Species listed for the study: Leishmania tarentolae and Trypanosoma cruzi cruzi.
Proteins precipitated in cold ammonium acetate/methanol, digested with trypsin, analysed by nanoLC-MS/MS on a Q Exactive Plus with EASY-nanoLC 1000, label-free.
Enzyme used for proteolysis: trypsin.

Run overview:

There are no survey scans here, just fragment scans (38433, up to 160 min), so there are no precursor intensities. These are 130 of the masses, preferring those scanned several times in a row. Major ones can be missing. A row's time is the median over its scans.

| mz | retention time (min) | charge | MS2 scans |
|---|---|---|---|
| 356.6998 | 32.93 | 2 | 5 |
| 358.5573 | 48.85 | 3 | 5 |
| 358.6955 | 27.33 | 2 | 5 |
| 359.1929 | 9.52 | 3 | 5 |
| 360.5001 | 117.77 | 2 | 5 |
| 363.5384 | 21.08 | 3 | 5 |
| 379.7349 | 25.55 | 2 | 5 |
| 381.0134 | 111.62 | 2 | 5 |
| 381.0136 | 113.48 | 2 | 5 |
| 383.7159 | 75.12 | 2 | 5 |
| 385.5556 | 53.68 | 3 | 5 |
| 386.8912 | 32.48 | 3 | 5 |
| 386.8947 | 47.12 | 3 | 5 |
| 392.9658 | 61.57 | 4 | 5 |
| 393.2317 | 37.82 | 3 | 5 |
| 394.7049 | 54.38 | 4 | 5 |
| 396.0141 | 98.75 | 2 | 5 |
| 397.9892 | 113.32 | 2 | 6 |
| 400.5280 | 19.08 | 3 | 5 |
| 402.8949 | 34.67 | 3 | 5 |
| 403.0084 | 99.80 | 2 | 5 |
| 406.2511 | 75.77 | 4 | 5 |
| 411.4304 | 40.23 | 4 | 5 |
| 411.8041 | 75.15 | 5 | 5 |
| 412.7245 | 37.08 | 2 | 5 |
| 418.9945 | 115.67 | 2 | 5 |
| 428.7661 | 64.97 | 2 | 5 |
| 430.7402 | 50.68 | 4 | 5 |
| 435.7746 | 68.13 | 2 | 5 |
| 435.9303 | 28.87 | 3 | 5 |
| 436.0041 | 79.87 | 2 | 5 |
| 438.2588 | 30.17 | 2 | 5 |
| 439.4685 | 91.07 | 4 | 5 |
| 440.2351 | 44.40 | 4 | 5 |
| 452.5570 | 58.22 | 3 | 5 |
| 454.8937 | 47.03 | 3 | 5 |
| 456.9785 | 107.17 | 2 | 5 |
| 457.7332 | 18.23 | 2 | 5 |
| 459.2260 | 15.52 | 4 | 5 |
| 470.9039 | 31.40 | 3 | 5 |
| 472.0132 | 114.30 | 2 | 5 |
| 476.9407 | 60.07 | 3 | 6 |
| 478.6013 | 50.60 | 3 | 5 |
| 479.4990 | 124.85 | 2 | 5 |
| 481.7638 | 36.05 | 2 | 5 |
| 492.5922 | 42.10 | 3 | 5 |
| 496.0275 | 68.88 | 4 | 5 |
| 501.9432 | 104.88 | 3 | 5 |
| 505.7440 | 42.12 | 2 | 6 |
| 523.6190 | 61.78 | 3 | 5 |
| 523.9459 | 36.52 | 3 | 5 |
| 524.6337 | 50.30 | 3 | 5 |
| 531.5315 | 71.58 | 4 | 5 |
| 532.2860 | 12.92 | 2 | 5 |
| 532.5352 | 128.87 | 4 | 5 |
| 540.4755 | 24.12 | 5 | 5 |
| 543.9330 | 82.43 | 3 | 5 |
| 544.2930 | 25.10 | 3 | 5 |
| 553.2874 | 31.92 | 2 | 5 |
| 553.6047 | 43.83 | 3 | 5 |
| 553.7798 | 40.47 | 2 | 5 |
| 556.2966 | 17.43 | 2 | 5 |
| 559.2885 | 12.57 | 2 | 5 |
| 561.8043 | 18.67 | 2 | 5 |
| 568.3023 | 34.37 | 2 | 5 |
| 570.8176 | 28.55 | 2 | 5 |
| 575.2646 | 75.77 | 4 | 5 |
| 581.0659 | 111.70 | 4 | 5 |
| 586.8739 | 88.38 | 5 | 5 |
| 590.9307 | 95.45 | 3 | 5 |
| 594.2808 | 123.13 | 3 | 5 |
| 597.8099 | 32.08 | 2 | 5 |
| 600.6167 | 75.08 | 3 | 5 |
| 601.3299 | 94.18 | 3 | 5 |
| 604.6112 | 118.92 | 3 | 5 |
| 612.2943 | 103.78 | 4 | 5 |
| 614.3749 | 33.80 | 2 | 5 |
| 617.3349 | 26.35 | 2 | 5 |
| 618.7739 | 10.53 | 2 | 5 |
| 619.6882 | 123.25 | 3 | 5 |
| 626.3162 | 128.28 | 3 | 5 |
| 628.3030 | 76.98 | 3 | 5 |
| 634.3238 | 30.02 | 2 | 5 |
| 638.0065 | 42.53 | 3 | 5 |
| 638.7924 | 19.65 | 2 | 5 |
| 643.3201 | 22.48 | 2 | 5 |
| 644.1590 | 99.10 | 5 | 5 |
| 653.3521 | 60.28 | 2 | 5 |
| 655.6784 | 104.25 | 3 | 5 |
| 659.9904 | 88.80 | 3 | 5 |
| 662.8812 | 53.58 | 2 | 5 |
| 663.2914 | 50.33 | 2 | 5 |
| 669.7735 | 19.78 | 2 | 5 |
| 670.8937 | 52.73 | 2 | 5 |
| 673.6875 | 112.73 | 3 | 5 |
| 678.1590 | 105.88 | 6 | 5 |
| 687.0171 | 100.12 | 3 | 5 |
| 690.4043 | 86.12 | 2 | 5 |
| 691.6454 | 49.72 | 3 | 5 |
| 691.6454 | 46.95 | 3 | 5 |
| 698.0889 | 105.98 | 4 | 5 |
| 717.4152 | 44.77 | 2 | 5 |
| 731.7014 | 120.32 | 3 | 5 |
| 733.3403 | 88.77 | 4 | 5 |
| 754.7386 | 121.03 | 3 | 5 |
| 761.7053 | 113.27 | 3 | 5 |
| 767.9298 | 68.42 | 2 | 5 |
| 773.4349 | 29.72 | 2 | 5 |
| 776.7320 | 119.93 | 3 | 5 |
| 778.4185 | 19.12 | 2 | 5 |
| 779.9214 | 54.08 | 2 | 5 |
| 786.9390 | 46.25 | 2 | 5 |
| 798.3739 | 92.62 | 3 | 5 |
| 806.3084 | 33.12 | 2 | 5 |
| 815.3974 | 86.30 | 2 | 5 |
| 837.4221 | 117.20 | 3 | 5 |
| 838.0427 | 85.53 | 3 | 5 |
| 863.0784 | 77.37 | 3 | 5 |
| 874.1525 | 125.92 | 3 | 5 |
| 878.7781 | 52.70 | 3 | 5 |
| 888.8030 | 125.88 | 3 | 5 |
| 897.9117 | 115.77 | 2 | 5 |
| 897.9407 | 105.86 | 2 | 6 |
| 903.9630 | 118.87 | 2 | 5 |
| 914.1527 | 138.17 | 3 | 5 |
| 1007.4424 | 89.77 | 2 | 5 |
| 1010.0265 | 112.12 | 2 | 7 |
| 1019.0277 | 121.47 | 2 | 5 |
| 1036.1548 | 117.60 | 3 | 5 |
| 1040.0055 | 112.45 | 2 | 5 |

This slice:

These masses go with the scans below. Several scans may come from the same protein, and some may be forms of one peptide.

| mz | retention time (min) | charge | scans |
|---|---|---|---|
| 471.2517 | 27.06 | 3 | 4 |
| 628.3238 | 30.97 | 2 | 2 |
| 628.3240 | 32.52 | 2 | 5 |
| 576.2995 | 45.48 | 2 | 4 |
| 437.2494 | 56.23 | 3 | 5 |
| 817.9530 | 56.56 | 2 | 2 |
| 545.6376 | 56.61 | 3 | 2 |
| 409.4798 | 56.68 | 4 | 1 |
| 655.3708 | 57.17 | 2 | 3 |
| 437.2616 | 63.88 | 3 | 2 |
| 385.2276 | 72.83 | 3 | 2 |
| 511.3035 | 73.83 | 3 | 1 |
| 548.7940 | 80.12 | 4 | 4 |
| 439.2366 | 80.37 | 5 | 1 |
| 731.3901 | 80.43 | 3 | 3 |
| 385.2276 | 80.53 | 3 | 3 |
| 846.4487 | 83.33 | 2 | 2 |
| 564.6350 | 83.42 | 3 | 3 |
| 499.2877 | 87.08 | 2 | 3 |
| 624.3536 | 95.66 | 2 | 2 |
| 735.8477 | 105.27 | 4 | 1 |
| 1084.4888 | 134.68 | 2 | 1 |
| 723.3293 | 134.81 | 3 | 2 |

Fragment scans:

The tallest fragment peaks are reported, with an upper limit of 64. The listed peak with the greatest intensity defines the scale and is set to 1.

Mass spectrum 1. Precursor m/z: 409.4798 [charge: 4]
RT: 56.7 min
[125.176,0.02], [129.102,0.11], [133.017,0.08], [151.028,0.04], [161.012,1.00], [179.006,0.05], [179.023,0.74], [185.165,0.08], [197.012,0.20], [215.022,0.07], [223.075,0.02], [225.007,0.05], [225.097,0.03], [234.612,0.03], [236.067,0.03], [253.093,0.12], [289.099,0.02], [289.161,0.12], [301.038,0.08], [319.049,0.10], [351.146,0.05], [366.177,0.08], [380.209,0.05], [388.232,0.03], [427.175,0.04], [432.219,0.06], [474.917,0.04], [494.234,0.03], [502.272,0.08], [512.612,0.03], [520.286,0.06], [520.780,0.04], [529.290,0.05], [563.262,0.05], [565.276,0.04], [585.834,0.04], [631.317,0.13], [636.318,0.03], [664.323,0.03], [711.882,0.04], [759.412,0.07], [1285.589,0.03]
Annotated peaks: 289.161: y3, 388.232: y4, 502.272: y5, 631.317: y6, 759.412: y7, 380.209: y7^2+, 529.290: y10^2+, 585.834: y11^2+, 711.882: y13^2+, 474.917: y13^3+, 512.612: y14^3+, 520.286: y10-18^2+, 520.780: y10-17^2+, 185.165: a2, 366.177: int. IDH, 494.234: int. DHIQ
ID: VIDHIQAVKENVGGR, firm

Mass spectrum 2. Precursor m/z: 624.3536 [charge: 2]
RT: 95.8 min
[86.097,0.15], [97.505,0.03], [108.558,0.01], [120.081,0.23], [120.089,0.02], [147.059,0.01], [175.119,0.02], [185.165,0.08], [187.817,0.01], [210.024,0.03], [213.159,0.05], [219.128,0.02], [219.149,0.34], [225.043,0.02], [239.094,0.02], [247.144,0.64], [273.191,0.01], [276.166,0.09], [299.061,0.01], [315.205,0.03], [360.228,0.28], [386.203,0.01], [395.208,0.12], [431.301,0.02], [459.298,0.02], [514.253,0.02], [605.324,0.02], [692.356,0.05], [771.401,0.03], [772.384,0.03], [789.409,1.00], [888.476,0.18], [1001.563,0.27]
Annotated peaks: 175.119: y1, 276.166: y2, 605.324: y5, 692.356: y6, 789.409: y7, 395.208: y7^2+, 888.476: y8, 1001.563: y9, 247.144: b2, 360.228: b3, 459.298: b4, 771.401: y7-18, 772.384: y7-17, 386.203: y7-18^2+, 219.149: a2, 431.301: a4, 185.165: int. VI-28, 213.159: int. VI, 514.253: int. PSTVE, 86.097: L/I immonium, 120.081: F immonium
ID: FVIVPSTVETR, firm

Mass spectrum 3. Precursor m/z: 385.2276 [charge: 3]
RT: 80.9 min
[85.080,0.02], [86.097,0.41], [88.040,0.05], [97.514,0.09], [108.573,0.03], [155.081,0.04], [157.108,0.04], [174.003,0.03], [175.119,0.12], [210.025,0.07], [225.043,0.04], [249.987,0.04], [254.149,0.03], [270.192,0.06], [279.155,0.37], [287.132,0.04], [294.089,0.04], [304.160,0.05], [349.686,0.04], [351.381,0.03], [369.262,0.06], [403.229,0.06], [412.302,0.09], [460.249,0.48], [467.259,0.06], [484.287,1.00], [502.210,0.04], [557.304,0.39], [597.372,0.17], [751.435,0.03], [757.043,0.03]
Annotated peaks: 175.119: y1, 304.160: y2, 403.229: y3, 460.249: y4, 557.304: y5, 279.155: y5^2+, 270.192: b2, 369.262: b3, 484.287: b4, 597.372: b5, 157.108: y1-18, 287.132: y2-17, 467.259: b4-17, 155.081: int. PG, 254.149: int. PGV, 86.097: L/I immonium, 88.040: D immonium
ID: RLVDLPGVER, firm

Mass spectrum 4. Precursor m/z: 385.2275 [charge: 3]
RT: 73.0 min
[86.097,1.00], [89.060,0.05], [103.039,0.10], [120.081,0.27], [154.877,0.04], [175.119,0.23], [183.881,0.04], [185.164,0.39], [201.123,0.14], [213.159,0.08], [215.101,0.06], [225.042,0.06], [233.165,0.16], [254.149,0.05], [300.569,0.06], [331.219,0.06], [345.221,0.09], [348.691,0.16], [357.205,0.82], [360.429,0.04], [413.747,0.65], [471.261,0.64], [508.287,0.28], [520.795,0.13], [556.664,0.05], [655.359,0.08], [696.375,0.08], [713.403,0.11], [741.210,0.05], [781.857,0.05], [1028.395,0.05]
Annotated peaks: 175.119: y1, 331.219: y2, 713.403: y6, 357.205: y6^2+, 413.747: y7^2+, 471.261: y8^2+, 520.795: y9^2+, 213.159: b2, 696.375: y6-17, 348.691: y6-17^2+, 185.164: a2, 215.101: int. VD, 254.149: int. PGV, 86.097: L/I immonium
ID: LVDLPGVERR, firm

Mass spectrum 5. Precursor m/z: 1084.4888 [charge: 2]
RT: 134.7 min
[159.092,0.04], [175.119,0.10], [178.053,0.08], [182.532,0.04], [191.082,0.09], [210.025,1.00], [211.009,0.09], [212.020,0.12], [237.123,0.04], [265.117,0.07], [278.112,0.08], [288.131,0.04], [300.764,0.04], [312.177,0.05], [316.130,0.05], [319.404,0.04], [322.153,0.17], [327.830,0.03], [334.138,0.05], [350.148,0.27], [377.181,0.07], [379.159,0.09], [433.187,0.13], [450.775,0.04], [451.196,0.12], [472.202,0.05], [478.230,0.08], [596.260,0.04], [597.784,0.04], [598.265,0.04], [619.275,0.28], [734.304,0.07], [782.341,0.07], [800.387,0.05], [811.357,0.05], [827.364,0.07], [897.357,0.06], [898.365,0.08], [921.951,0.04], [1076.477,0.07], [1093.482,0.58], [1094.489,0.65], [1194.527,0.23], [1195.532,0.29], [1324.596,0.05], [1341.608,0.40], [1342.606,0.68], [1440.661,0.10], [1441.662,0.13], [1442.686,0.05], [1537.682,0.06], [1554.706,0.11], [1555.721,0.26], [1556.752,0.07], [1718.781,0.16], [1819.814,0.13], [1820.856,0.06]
Annotated peaks: 175.119: y1, 312.177: y2, 472.202: y3, 619.275: y4, 734.304: y5, 897.357: y6, 1093.482: y8, 1194.527: y9, 1341.608: y10, 1440.661: y11, 1554.706: y12, 350.148: b2, 451.196: b3, 827.364: b6, 1537.682: y12-17, 433.187: b3-18, 322.153: a2, 377.181: int. YNV, 379.159: int. TYN, 478.230: int. TYNV, 159.092: W immonium, 1094.489: y8 M+1, 1195.532: y9 M+1, 1441.662: y11 M+1
ID: YWTYNVFTPVYDFC[+57.0215]HR, firm

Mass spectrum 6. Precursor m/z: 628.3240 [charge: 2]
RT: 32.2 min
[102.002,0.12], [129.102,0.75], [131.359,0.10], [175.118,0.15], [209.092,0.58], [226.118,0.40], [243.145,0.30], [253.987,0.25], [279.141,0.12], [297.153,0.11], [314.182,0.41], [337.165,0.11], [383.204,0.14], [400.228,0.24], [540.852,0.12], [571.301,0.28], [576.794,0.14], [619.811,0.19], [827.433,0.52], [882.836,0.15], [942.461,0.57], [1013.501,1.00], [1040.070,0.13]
Annotated peaks: 175.118: y1, 400.228: y3, 827.433: y8, 942.461: y9, 1013.501: y10, 571.301: y11^2+, 243.145: b2, 314.182: b3, 383.204: y3-17, 226.118: b2-17, 297.153: b3-17, 619.811: prec-17^2+
ID: NKAN[+0.9840]GGEALPQR, firm

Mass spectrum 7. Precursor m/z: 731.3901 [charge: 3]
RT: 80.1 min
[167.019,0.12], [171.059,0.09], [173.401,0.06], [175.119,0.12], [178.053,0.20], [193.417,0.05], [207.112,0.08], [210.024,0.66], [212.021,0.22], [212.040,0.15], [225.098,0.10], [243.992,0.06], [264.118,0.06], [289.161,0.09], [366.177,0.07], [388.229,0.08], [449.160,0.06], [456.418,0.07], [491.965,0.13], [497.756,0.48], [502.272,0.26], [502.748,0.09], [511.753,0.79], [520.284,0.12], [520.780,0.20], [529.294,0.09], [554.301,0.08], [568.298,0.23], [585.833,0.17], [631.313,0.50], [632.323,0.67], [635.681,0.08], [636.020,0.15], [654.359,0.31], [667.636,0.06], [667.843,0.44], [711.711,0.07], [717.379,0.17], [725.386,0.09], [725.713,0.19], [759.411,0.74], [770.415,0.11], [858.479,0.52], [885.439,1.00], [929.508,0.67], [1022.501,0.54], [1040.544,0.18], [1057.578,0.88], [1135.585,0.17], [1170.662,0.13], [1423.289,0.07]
Compared with scan 1, this peptide measures about 557.26 Da heavier. Recurring here: scan 1's y3, y4, y5, y6, y7, y10^2+ and y11^2+.
Annotated peaks: 175.119: y1, 289.161: y3, 388.229: y4, 502.272: y5, 631.313: y6, 759.411: y7, 858.479: y8, 929.508: y9, 1057.578: y10, 529.294: y10^2+, 1170.662: y11, 585.833: y11^2+, 654.359: y12^2+, 635.681: y17^3+, 770.415: b7, 885.439: b8, 1022.501: b9, 511.753: b9^2+, 1135.585: b10, 568.298: b10^2+, 632.323: b11^2+, 667.843: b12^2+, 717.379: b13^2+, 1040.544: y10-17, 520.284: y10-18^2+, 520.780: y10-17^2+, 502.748: b9-18^2+, 725.386: prec-18^3+, 725.713: prec-17^3+, 366.177: int. IDH, 636.020: y17^3+ M+1
ID: TADNRVIDHIQAVKENVGGR, firm

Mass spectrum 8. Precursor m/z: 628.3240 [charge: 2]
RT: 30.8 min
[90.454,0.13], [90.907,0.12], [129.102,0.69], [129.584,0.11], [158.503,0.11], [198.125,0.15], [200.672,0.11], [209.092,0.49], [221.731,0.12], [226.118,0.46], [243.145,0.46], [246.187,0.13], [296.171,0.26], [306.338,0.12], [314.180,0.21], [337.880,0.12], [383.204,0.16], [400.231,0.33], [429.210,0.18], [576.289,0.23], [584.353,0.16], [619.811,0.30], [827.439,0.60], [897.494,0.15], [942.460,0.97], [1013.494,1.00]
The same precursor as scan 6. Recurring here: scan 6's b2, b3, y3, y8, y9 and y10.
Annotated peaks: 400.231: y3, 584.353: y5, 827.439: y8, 942.460: y9, 1013.494: y10, 243.145: b2, 314.180: b3, 429.210: b4, 383.204: y3-17, 226.118: b2-17, 296.171: b3-18, 619.811: prec-17^2+
ID: NKAN[+0.9840]GGEALPQR, good

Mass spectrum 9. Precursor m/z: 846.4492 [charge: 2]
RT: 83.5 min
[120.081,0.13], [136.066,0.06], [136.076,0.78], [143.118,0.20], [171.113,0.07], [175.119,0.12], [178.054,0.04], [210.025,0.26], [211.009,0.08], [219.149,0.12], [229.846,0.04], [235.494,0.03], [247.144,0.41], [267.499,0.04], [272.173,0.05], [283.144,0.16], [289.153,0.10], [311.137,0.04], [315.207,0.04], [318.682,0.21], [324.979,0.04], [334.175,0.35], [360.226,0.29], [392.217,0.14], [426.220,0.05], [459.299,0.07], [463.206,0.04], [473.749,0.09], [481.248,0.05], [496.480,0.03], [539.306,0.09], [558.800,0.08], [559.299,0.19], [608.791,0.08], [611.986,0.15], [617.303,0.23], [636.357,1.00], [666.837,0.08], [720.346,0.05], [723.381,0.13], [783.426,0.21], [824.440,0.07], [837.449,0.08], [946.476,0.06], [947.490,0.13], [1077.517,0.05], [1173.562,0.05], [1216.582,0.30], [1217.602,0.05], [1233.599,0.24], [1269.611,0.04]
Relative to scan 2, the neutral mass is about 444.19 Da heavier. Recurring here: scan 2's b2, b3, b4 and y1. Shifted by that mass, divided by the ion's charge: scan 2's y2 to 720.346 (y6 here), y7 to 1233.599 (y11 here), y7^2+ to 617.303 (y11^2+ here).
Annotated peaks: 175.119: y1, 463.206: y4, 720.346: y6, 1233.599: y11, 617.303: y11^2+, 666.837: y12^2+, 723.381: y13^2+, 247.144: b2, 360.226: b3, 459.299: b4, 1216.582: y11-17, 608.791: y11-17^2+, 219.149: a2, 837.449: prec-18^2+, 120.081: F immonium
ID: FVIVPSTVETRGC[+57.0215]AR, good

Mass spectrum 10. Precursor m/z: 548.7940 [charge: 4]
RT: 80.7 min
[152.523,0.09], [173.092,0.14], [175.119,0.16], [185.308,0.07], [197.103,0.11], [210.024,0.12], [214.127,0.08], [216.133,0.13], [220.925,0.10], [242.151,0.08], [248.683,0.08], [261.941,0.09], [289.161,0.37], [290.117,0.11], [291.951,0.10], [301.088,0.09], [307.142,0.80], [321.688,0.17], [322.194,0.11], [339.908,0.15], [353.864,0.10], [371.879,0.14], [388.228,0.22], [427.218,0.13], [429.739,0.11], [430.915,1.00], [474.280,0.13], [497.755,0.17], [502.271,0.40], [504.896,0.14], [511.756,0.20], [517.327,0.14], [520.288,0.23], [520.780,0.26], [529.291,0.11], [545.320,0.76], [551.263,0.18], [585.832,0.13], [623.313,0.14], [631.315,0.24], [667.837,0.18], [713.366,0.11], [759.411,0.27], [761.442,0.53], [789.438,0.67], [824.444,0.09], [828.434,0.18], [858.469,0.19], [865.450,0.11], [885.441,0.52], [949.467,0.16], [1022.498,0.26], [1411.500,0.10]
The same neutral mass as scan 7, at another charge. Recurring here: that scan's y3, y4, y5, y6, y7, y8, y10^2+ and y11^2+.
Annotated peaks: 175.119: y1, 289.161: y3, 388.228: y4, 502.271: y5, 631.315: y6, 759.411: y7, 858.469: y8, 429.739: y8^2+, 529.291: y10^2+, 585.832: y11^2+, 173.092: b2, 885.441: b8, 1022.498: b9, 511.756: b9^2+, 667.837: b12^2+, 520.288: y10-18^2+, 520.780: y10-17^2+, 623.313: b11-18^2+
ID: TADNRVIDHIQAVKENVGGR, firm

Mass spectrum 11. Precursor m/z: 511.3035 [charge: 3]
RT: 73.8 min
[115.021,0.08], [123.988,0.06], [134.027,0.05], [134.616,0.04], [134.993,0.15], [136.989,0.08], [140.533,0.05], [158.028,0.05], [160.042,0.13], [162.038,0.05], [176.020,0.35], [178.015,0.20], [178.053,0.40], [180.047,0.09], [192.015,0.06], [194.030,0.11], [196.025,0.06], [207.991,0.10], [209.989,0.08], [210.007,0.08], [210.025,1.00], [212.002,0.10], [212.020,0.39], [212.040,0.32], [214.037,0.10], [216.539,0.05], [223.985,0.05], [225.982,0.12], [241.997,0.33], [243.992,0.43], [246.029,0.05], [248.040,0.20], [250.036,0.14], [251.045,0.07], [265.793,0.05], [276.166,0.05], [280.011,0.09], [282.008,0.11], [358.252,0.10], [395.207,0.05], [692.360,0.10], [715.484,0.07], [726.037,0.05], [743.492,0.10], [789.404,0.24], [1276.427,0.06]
Against scan 2, the neutral mass is about 284.20 Da heavier. The peaks in common include scan 2's y2, y6, y7 and y7^2+. Moved by the same mass: that scan's b4 to 743.492 (b6 here).
Annotated peaks: 276.166: y2, 692.360: y6, 789.404: y7, 395.207: y7^2+, 743.492: b6
ID: KRFVIVPSTVETR, good

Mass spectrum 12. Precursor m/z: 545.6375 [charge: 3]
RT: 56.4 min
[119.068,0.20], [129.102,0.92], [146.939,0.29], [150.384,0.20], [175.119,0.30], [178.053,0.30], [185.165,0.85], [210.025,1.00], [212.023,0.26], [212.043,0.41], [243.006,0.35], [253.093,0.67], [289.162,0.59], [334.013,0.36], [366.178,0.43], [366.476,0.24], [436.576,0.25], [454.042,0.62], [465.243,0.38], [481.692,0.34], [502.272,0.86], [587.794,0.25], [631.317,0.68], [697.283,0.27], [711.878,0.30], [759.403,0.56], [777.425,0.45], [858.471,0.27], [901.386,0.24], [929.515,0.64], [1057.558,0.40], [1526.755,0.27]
The same neutral mass as scan 1, in a different charge state and at about the same time. Shared peaks include that scan's y3, y5, y6, y7 and y13^2+.
Annotated peaks: 175.119: y1, 289.162: y3, 502.272: y5, 631.317: y6, 759.403: y7, 858.471: y8, 929.515: y9, 1057.558: y10, 436.576: y12^3+, 711.878: y13^2+, 465.243: b4, 777.425: b7, 185.165: a2, 253.093: int. DH, 366.178: int. IDH
ID: VIDHIQAVKENVGGR, firm

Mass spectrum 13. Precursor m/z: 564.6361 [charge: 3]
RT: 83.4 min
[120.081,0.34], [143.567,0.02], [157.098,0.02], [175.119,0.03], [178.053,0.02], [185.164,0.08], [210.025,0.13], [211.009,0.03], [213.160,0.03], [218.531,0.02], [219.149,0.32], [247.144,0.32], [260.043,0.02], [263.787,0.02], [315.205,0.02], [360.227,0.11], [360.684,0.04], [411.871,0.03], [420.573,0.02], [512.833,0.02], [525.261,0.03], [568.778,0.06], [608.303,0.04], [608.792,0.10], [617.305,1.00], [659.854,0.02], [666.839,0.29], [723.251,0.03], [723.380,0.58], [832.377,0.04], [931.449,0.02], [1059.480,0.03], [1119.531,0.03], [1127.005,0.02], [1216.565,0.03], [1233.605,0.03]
Same neutral mass as scan 9, at another charge and at about the same time. Shared peaks include that scan's b2, b3, y1, y11, y11^2+, y12^2+ and y13^2+.
Annotated peaks: 175.119: y1, 360.684: y6^2+, 525.261: y9^2+, 568.778: y10^2+, 1233.605: y11, 617.305: y11^2+, 666.839: y12^2+, 723.380: y13^2+, 247.144: b2, 360.227: b3, 832.377: y7-17, 931.449: y8-17, 1119.531: y10-17, 1216.565: y11-17, 608.303: y11-18^2+, 608.792: y11-17^2+, 219.149: a2, 185.164: int. VI-28, 213.160: int. VI, 120.081: F immonium
ID: FVIVPSTVETRGC[+57.0215]AR, firm

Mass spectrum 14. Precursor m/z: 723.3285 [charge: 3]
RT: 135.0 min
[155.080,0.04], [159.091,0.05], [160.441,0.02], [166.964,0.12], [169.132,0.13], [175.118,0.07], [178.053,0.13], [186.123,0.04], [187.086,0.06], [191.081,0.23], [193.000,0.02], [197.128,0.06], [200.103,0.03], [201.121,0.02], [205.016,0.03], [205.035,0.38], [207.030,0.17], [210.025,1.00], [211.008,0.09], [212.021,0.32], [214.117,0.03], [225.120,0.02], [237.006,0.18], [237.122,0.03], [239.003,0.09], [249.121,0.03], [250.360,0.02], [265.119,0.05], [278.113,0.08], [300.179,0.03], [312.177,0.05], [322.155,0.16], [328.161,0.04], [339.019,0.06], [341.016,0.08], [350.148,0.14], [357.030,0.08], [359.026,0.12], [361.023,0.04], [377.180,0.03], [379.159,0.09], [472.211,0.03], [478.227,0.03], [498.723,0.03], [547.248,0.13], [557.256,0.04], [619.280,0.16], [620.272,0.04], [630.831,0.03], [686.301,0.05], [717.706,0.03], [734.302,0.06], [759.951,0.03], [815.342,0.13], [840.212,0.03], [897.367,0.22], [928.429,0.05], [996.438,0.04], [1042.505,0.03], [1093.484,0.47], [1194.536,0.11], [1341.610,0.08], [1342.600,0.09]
Same neutral mass as scan 5, at another charge and at about the same time. The peaks in common include that scan's y2, y3, y4, y5, y6, y8, y9 and y10.
Annotated peaks: 175.118: y1, 312.177: y2, 472.211: y3, 619.280: y4, 734.302: y5, 897.367: y6, 996.438: y7, 498.723: y7^2+, 1093.484: y8, 547.248: y8^2+, 1194.536: y9, 1341.610: y10, 350.148: b2, 322.155: a2, 377.180: int. YNV, 379.159: int. TYN, 478.227: int. TYNV, 159.091: W immonium
ID: YWTYNVFTPVYDFC[+57.0215]HR, firm

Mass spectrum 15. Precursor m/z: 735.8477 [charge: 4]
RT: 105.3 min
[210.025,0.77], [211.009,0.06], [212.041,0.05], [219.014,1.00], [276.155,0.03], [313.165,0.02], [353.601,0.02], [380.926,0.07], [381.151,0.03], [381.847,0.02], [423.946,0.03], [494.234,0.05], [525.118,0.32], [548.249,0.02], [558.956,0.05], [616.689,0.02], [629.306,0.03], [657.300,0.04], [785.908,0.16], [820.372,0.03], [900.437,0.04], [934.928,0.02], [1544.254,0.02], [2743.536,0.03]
Annotated peaks: 276.155: y2, 785.908: y13^2+, 900.437: y15^2+, 381.151: b4, 494.234: b5, 657.300: b6, 820.372: b7, 629.306: a6
ID: GDHALYYGTYDNPSLQDEDRIQIEK, good

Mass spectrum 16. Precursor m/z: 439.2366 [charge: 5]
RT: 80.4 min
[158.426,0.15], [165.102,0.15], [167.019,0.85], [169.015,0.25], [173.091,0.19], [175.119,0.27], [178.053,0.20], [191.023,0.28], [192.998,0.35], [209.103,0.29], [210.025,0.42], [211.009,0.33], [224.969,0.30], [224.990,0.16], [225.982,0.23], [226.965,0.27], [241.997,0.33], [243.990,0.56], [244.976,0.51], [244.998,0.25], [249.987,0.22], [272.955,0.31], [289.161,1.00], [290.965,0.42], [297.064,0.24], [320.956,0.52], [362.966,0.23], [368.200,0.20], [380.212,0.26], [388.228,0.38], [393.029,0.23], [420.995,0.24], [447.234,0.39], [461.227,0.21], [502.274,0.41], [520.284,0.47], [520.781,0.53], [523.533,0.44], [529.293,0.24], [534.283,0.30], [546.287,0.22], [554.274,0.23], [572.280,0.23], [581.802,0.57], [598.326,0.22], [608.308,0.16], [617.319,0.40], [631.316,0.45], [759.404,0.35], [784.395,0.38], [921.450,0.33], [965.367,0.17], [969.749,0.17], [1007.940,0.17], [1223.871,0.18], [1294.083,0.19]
The same neutral mass as scan 10, at another charge and at about the same time. Recurring here: scan 10's b2, y1, y3, y4, y5, y6, y7 and y10^2+.
Annotated peaks: 175.119: y1, 289.161: y3, 388.228: y4, 502.274: y5, 631.316: y6, 759.404: y7, 380.212: y7^2+, 529.293: y10^2+, 173.091: b2, 520.284: y10-18^2+, 520.781: y10-17^2+
ID: TADNRVIDHIQAVKENVGGR, good

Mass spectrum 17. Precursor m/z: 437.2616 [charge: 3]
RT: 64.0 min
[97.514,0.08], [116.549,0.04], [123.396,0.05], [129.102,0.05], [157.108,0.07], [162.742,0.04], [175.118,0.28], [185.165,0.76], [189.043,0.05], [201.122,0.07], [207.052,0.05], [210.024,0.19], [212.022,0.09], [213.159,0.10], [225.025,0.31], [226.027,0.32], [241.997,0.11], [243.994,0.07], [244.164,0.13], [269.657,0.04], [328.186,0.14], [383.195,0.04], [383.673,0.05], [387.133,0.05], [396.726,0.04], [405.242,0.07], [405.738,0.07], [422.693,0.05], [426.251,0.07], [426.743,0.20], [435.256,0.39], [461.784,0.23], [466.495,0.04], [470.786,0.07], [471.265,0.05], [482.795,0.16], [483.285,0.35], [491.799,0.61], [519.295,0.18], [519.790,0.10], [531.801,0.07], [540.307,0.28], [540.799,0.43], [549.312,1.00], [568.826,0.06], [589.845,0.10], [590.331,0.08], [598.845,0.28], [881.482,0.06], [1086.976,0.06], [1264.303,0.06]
Relative to scan 4, the neutral mass is about 156.10 Da heavier. Shared peaks include that scan's b2 and y1. Shifted by that mass, divided by the ion's charge: scan 4's y6^2+ to 435.256 (y7^2+ here), y7^2+ to 491.799 (y8^2+ here), y8^2+ to 549.312 (y9^2+ here), y9^2+ to 598.845 (y10^2+ here).
Annotated peaks: 175.118: y1, 244.164: y3^2+, 435.256: y7^2+, 491.799: y8^2+, 549.312: y9^2+, 598.845: y10^2+, 213.159: b2, 328.186: b3, 157.108: y1-18, 426.251: y7-18^2+, 426.743: y7-17^2+, 482.795: y8-18^2+, 483.285: y8-17^2+, 540.307: y9-18^2+, 540.799: y9-17^2+, 589.845: y10-18^2+, 590.331: y10-17^2+, 185.165: a2, 383.195: int. DLPG
ID: LVDLPGVERRR, firm

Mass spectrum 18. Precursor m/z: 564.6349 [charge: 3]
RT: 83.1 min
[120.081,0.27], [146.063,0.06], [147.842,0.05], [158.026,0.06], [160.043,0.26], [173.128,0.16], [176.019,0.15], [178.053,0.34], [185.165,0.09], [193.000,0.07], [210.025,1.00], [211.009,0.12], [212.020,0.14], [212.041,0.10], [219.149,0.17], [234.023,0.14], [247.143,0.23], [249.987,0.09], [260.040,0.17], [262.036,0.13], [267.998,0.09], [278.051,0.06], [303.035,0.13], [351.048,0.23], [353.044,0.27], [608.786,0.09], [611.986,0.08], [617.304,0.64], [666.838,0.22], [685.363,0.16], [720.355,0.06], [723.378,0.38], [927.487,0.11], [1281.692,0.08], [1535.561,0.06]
Same neutral mass as scan 9, at another charge and at about the same time. Shared peaks include scan 9's b2, y6, y11^2+, y12^2+ and y13^2+.
Annotated peaks: 720.355: y6, 617.304: y11^2+, 666.838: y12^2+, 723.378: y13^2+, 247.143: b2, 608.786: y11-17^2+, 219.149: a2, 120.081: F immonium
ID: FVIVPSTVETRGC[+57.0215]AR, good

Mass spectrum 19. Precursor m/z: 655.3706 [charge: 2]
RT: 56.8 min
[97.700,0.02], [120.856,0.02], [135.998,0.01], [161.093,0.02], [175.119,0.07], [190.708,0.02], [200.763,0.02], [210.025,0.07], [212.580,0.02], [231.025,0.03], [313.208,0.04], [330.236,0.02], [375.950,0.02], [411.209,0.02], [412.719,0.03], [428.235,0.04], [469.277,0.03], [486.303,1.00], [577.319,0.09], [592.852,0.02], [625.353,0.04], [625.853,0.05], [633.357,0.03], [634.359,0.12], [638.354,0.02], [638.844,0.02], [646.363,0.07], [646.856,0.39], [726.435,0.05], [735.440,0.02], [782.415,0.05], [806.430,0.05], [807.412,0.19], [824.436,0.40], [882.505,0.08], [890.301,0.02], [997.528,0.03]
Annotated peaks: 175.119: y1, 486.303: y4, 882.505: y8, 997.528: y9, 577.319: y10^2+, 313.208: b2, 428.235: b3, 824.436: b7, 412.719: b7^2+, 469.277: y4-17, 411.209: b3-17, 806.430: b7-18, 807.412: b7-17, 646.363: prec-18^2+, 646.856: prec-17^2+
ID: RRDLPADPITR, firm

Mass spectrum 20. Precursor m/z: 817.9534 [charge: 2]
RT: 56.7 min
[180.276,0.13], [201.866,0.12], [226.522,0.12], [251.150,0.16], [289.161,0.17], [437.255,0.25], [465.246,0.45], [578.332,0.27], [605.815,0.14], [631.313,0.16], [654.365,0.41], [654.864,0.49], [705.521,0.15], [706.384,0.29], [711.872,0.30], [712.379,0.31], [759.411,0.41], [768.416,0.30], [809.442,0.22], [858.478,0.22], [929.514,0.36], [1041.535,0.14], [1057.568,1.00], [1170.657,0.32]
Same neutral mass as scan 12, at another charge and at about the same time. The peaks in common include that scan's b4, y3, y6, y7, y8, y9, y10 and y13^2+.
Annotated peaks: 289.161: y3, 631.313: y6, 759.411: y7, 858.478: y8, 929.514: y9, 1057.568: y10, 1170.657: y11, 654.365: y12^2+, 711.872: y13^2+, 768.416: y14^2+, 465.246: b4, 578.332: b5, 706.384: b6, 809.442: prec-17^2+, 251.150: int. HI, 654.864: y12^2+ M+1, 712.379: y13^2+ M+1
ID: VIDHIQAVKENVGGR, firm

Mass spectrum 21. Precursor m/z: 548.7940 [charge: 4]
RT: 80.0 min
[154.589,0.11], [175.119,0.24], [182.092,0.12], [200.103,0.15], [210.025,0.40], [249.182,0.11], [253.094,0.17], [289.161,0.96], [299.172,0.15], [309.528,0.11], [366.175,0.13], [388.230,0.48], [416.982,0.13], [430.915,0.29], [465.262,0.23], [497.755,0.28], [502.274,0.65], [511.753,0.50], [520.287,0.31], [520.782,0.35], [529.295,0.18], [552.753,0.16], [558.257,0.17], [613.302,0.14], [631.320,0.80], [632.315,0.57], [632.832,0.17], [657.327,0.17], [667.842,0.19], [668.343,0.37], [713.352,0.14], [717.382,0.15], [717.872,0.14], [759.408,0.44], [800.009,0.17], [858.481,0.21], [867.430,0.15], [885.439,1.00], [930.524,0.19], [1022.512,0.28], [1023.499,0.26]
Same precursor as scan 10. Recurring here: scan 10's y1, y3, y4, y5, y6, y7, y8 and y10^2+.
Annotated peaks: 175.119: y1, 289.161: y3, 388.230: y4, 502.274: y5, 631.320: y6, 759.408: y7, 858.481: y8, 465.262: y9^2+, 529.295: y10^2+, 558.257: b5, 657.327: b6, 885.439: b8, 1022.512: b9, 511.753: b9^2+, 632.315: b11^2+, 667.842: b12^2+, 717.382: b13^2+, 613.302: y6-18, 520.287: y10-18^2+, 520.782: y10-17^2+, 867.430: b8-18, 200.103: int. QA, 253.094: int. DH, 299.172: int. QAV, 366.175: int. IDH
ID: TADNRVIDHIQAVKENVGGR, firm

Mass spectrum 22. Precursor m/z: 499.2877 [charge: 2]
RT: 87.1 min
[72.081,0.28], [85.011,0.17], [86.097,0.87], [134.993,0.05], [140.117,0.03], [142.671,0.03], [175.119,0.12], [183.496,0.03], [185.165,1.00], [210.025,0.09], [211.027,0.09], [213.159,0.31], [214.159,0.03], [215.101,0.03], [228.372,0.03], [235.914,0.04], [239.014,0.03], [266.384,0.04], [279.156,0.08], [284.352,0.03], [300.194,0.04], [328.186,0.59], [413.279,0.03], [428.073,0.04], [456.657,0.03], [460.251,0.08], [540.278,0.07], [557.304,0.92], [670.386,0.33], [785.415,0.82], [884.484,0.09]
Against scan 4, the neutral mass is about 156.10 Da lighter. The peaks in common include that scan's b2 and y1. Shifted by that mass, divided by the ion's charge: that scan's y6 to 557.304 (y5 here), y6^2+ to 279.156 (y5^2+ here).
Annotated peaks: 175.119: y1, 460.251: y4, 557.304: y5, 279.156: y5^2+, 670.386: y6, 785.415: y7, 884.484: y8, 213.159: b2, 328.186: b3, 540.278: y5-17, 185.165: a2, 300.194: a3, 215.101: int. VD, 72.081: V immonium, 86.097: L/I immonium
ID: LVDLPGVER, firm

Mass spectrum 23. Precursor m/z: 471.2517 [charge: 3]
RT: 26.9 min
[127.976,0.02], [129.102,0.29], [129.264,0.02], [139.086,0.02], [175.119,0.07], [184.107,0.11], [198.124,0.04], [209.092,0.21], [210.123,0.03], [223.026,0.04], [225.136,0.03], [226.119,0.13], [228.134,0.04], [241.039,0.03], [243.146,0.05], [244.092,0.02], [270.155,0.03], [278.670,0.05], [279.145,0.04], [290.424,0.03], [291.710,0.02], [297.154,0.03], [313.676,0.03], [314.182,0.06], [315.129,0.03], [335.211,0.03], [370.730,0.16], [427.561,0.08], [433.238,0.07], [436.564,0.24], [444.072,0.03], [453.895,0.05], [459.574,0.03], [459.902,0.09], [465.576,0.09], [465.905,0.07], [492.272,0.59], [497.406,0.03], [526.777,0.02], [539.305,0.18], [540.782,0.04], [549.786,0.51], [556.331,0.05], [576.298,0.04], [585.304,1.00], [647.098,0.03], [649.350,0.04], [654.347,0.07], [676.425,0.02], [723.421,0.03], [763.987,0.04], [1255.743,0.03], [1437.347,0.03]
Against scan 6, this peptide measures about 156.10 Da heavier. Recurring here: that scan's b2, b3 and y1. Moved by the same mass, divided by the ion's charge: scan 6's y3 to 556.331 (y4 here), y11^2+ to 649.350 (y12^2+ here).
Annotated peaks: 175.119: y1, 556.331: y4, 278.670: y4^2+, 335.211: y5^2+, 370.730: y6^2+, 492.272: y9^2+, 549.786: y10^2+, 585.304: y11^2+, 649.350: y12^2+, 433.238: y12^3+, 243.146: b2, 314.182: b3, 539.305: y4-17, 270.155: y4-17^2+, 723.421: y6-17, 540.782: y10-18^2+, 576.298: y11-18^2+, 225.136: b2-18, 226.119: b2-17, 297.154: b3-17, 465.576: prec-17^3+, 244.092: int. AN[+0.9840]G, 315.129: int. GGEA
ID: NKAN[+0.9840]GGEALPQRR, firm

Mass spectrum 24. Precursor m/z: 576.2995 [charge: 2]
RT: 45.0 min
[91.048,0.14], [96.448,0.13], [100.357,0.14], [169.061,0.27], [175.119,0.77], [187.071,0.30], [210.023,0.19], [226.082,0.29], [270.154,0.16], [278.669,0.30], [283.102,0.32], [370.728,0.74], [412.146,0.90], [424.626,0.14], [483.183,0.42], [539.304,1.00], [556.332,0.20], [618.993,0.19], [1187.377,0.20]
Against scan 23, this peptide measures about 260.15 Da lighter. Shared peaks include scan 23's y1, y4 and y6^2+.
Annotated peaks: 175.119: y1, 556.332: y4, 370.728: y6^2+, 169.061: b2, 226.082: b3, 283.102: b4, 412.146: b5, 483.183: b6, 539.304: y4-17, 187.071: int. GE
ID: AN[-17.0265]GGEALPQRR, fair

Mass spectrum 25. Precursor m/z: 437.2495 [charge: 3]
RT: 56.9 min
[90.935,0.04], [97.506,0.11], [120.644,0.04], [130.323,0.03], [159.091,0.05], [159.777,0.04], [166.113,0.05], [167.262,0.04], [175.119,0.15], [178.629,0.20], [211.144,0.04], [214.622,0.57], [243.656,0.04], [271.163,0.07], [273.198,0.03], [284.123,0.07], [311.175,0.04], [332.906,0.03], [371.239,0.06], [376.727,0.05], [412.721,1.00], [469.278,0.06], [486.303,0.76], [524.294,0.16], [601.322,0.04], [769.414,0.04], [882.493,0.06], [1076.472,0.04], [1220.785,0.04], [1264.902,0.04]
The same neutral mass as scan 19, in a different charge state and at about the same time. Recurring here: scan 19's b7^2+, y1 and y4.
Annotated peaks: 175.119: y1, 486.303: y4, 243.656: y4^2+, 769.414: y7, 214.622: b3^2+, 271.163: b4^2+, 412.721: b7^2+, 371.239: y3-18, 469.278: y4-17, 524.294: b4-17, 311.175: b5-17^2+, 211.144: int. LP, 284.123: int. PAD
ID: RRDLPADPITR, firm

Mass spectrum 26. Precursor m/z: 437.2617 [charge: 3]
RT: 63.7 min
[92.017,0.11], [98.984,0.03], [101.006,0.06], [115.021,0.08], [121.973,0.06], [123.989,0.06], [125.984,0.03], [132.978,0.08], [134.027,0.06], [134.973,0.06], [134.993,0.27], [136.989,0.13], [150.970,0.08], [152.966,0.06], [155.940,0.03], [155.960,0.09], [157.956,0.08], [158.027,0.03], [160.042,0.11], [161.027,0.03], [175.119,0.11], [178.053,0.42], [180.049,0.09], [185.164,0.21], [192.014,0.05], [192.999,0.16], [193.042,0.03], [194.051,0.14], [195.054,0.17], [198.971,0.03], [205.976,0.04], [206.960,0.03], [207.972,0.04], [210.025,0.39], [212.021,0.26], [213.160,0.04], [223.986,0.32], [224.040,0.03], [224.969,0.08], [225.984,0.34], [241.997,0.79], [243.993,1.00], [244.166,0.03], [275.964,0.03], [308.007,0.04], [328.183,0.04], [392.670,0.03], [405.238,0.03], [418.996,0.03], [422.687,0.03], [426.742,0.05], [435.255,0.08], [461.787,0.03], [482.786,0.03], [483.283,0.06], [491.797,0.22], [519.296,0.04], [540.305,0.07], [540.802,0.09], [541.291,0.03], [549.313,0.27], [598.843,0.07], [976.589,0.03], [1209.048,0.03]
The same precursor as scan 17 and at about the same time. Recurring here: that scan's b2, b3, y1, y3^2+, y7^2+, y8^2+, y9^2+ and y10^2+.
Annotated peaks: 175.119: y1, 244.166: y3^2+, 435.255: y7^2+, 491.797: y8^2+, 549.313: y9^2+, 598.843: y10^2+, 213.160: b2, 328.183: b3, 426.742: y7-17^2+, 482.786: y8-18^2+, 483.283: y8-17^2+, 540.305: y9-18^2+, 540.802: y9-17^2+, 185.164: a2
ID: LVDLPGVERRR, firm

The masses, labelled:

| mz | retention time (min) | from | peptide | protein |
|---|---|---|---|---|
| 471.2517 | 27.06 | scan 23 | NKAN[+0.9840]GGEALPQRR | 30S ribosomal protein S8 (A0A2V2XTC2) |
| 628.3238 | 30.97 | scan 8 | NKAN[+0.9840]GGEALPQR | 30S ribosomal protein S8 (A0A2V2XTC2) |
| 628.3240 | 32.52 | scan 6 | NKAN[+0.9840]GGEALPQR | 30S ribosomal protein S8 (A0A2V2XTC2) |
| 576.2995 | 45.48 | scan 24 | AN[-17.0265]GGEALPQRR (uncertain) | 30S ribosomal protein S8 (A0A2V2XTC2), if the peptide is right |
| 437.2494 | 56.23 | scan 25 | RRDLPADPITR | 30S ribosomal protein S8 (A0A2V2XTC2) |
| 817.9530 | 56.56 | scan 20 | VIDHIQAVKENVGGR | 30S ribosomal protein S8 (A0A2V2XTC2) |
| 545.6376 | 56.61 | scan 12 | VIDHIQAVKENVGGR | 30S ribosomal protein S8 (A0A2V2XTC2) |
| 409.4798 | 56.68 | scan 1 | VIDHIQAVKENVGGR | 30S ribosomal protein S8 (A0A2V2XTC2) |
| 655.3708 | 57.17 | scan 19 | RRDLPADPITR | 30S ribosomal protein S8 (A0A2V2XTC2) |
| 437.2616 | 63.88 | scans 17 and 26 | LVDLPGVERRR | 30S ribosomal protein S8 (A0A2V2XTC2) |
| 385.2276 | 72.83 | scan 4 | LVDLPGVERR | 30S ribosomal protein S8 (A0A2V2XTC2) |
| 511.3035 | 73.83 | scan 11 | KRFVIVPSTVETR | 30S ribosomal protein S8 (A0A2V2XTC2) |
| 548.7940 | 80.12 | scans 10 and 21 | TADNRVIDHIQAVKENVGGR | 30S ribosomal protein S8 (A0A2V2XTC2) |
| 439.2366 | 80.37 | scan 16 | TADNRVIDHIQAVKENVGGR | 30S ribosomal protein S8 (A0A2V2XTC2) |
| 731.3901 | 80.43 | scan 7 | TADNRVIDHIQAVKENVGGR | 30S ribosomal protein S8 (A0A2V2XTC2) |
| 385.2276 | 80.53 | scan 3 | RLVDLPGVER | 30S ribosomal protein S8 (A0A2V2XTC2) |
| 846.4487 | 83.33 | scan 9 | FVIVPSTVETRGC[+57.0215]AR | 30S ribosomal protein S8 (A0A2V2XTC2) |
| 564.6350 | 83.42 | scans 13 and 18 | FVIVPSTVETRGC[+57.0215]AR | 30S ribosomal protein S8 (A0A2V2XTC2) |
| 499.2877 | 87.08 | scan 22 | LVDLPGVER | 30S ribosomal protein S8 (A0A2V2XTC2) |
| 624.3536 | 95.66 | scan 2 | FVIVPSTVETR | 30S ribosomal protein S8 (A0A2V2XTC2) |
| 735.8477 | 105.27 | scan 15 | GDHALYYGTYDNPSLQDEDRIQIEK | 30S ribosomal protein S8 (A0A2V2XTC2) |
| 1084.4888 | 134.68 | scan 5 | YWTYNVFTPVYDFC[+57.0215]HR | 30S ribosomal protein S8 (A0A2V2XTC2) |
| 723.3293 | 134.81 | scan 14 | YWTYNVFTPVYDFC[+57.0215]HR | 30S ribosomal protein S8 (A0A2V2XTC2) |

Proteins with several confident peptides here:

- Scans 1, 2, 3, 4, 5, 6, 7, 8, 9, 10, 11, 12, 13, 14, 15, 16, 17, 18, 19, 20, 21, 22, 23, 25 and 26: 14 peptides of 30S ribosomal protein S8 (C3747_2g599, A0A2V2XTC2, Trypanosoma cruzi). These scans cover residues 78-110, 117-141, 146-161, 170-186 and 260-279 of its 285 residues. Scan 24 may belong here too.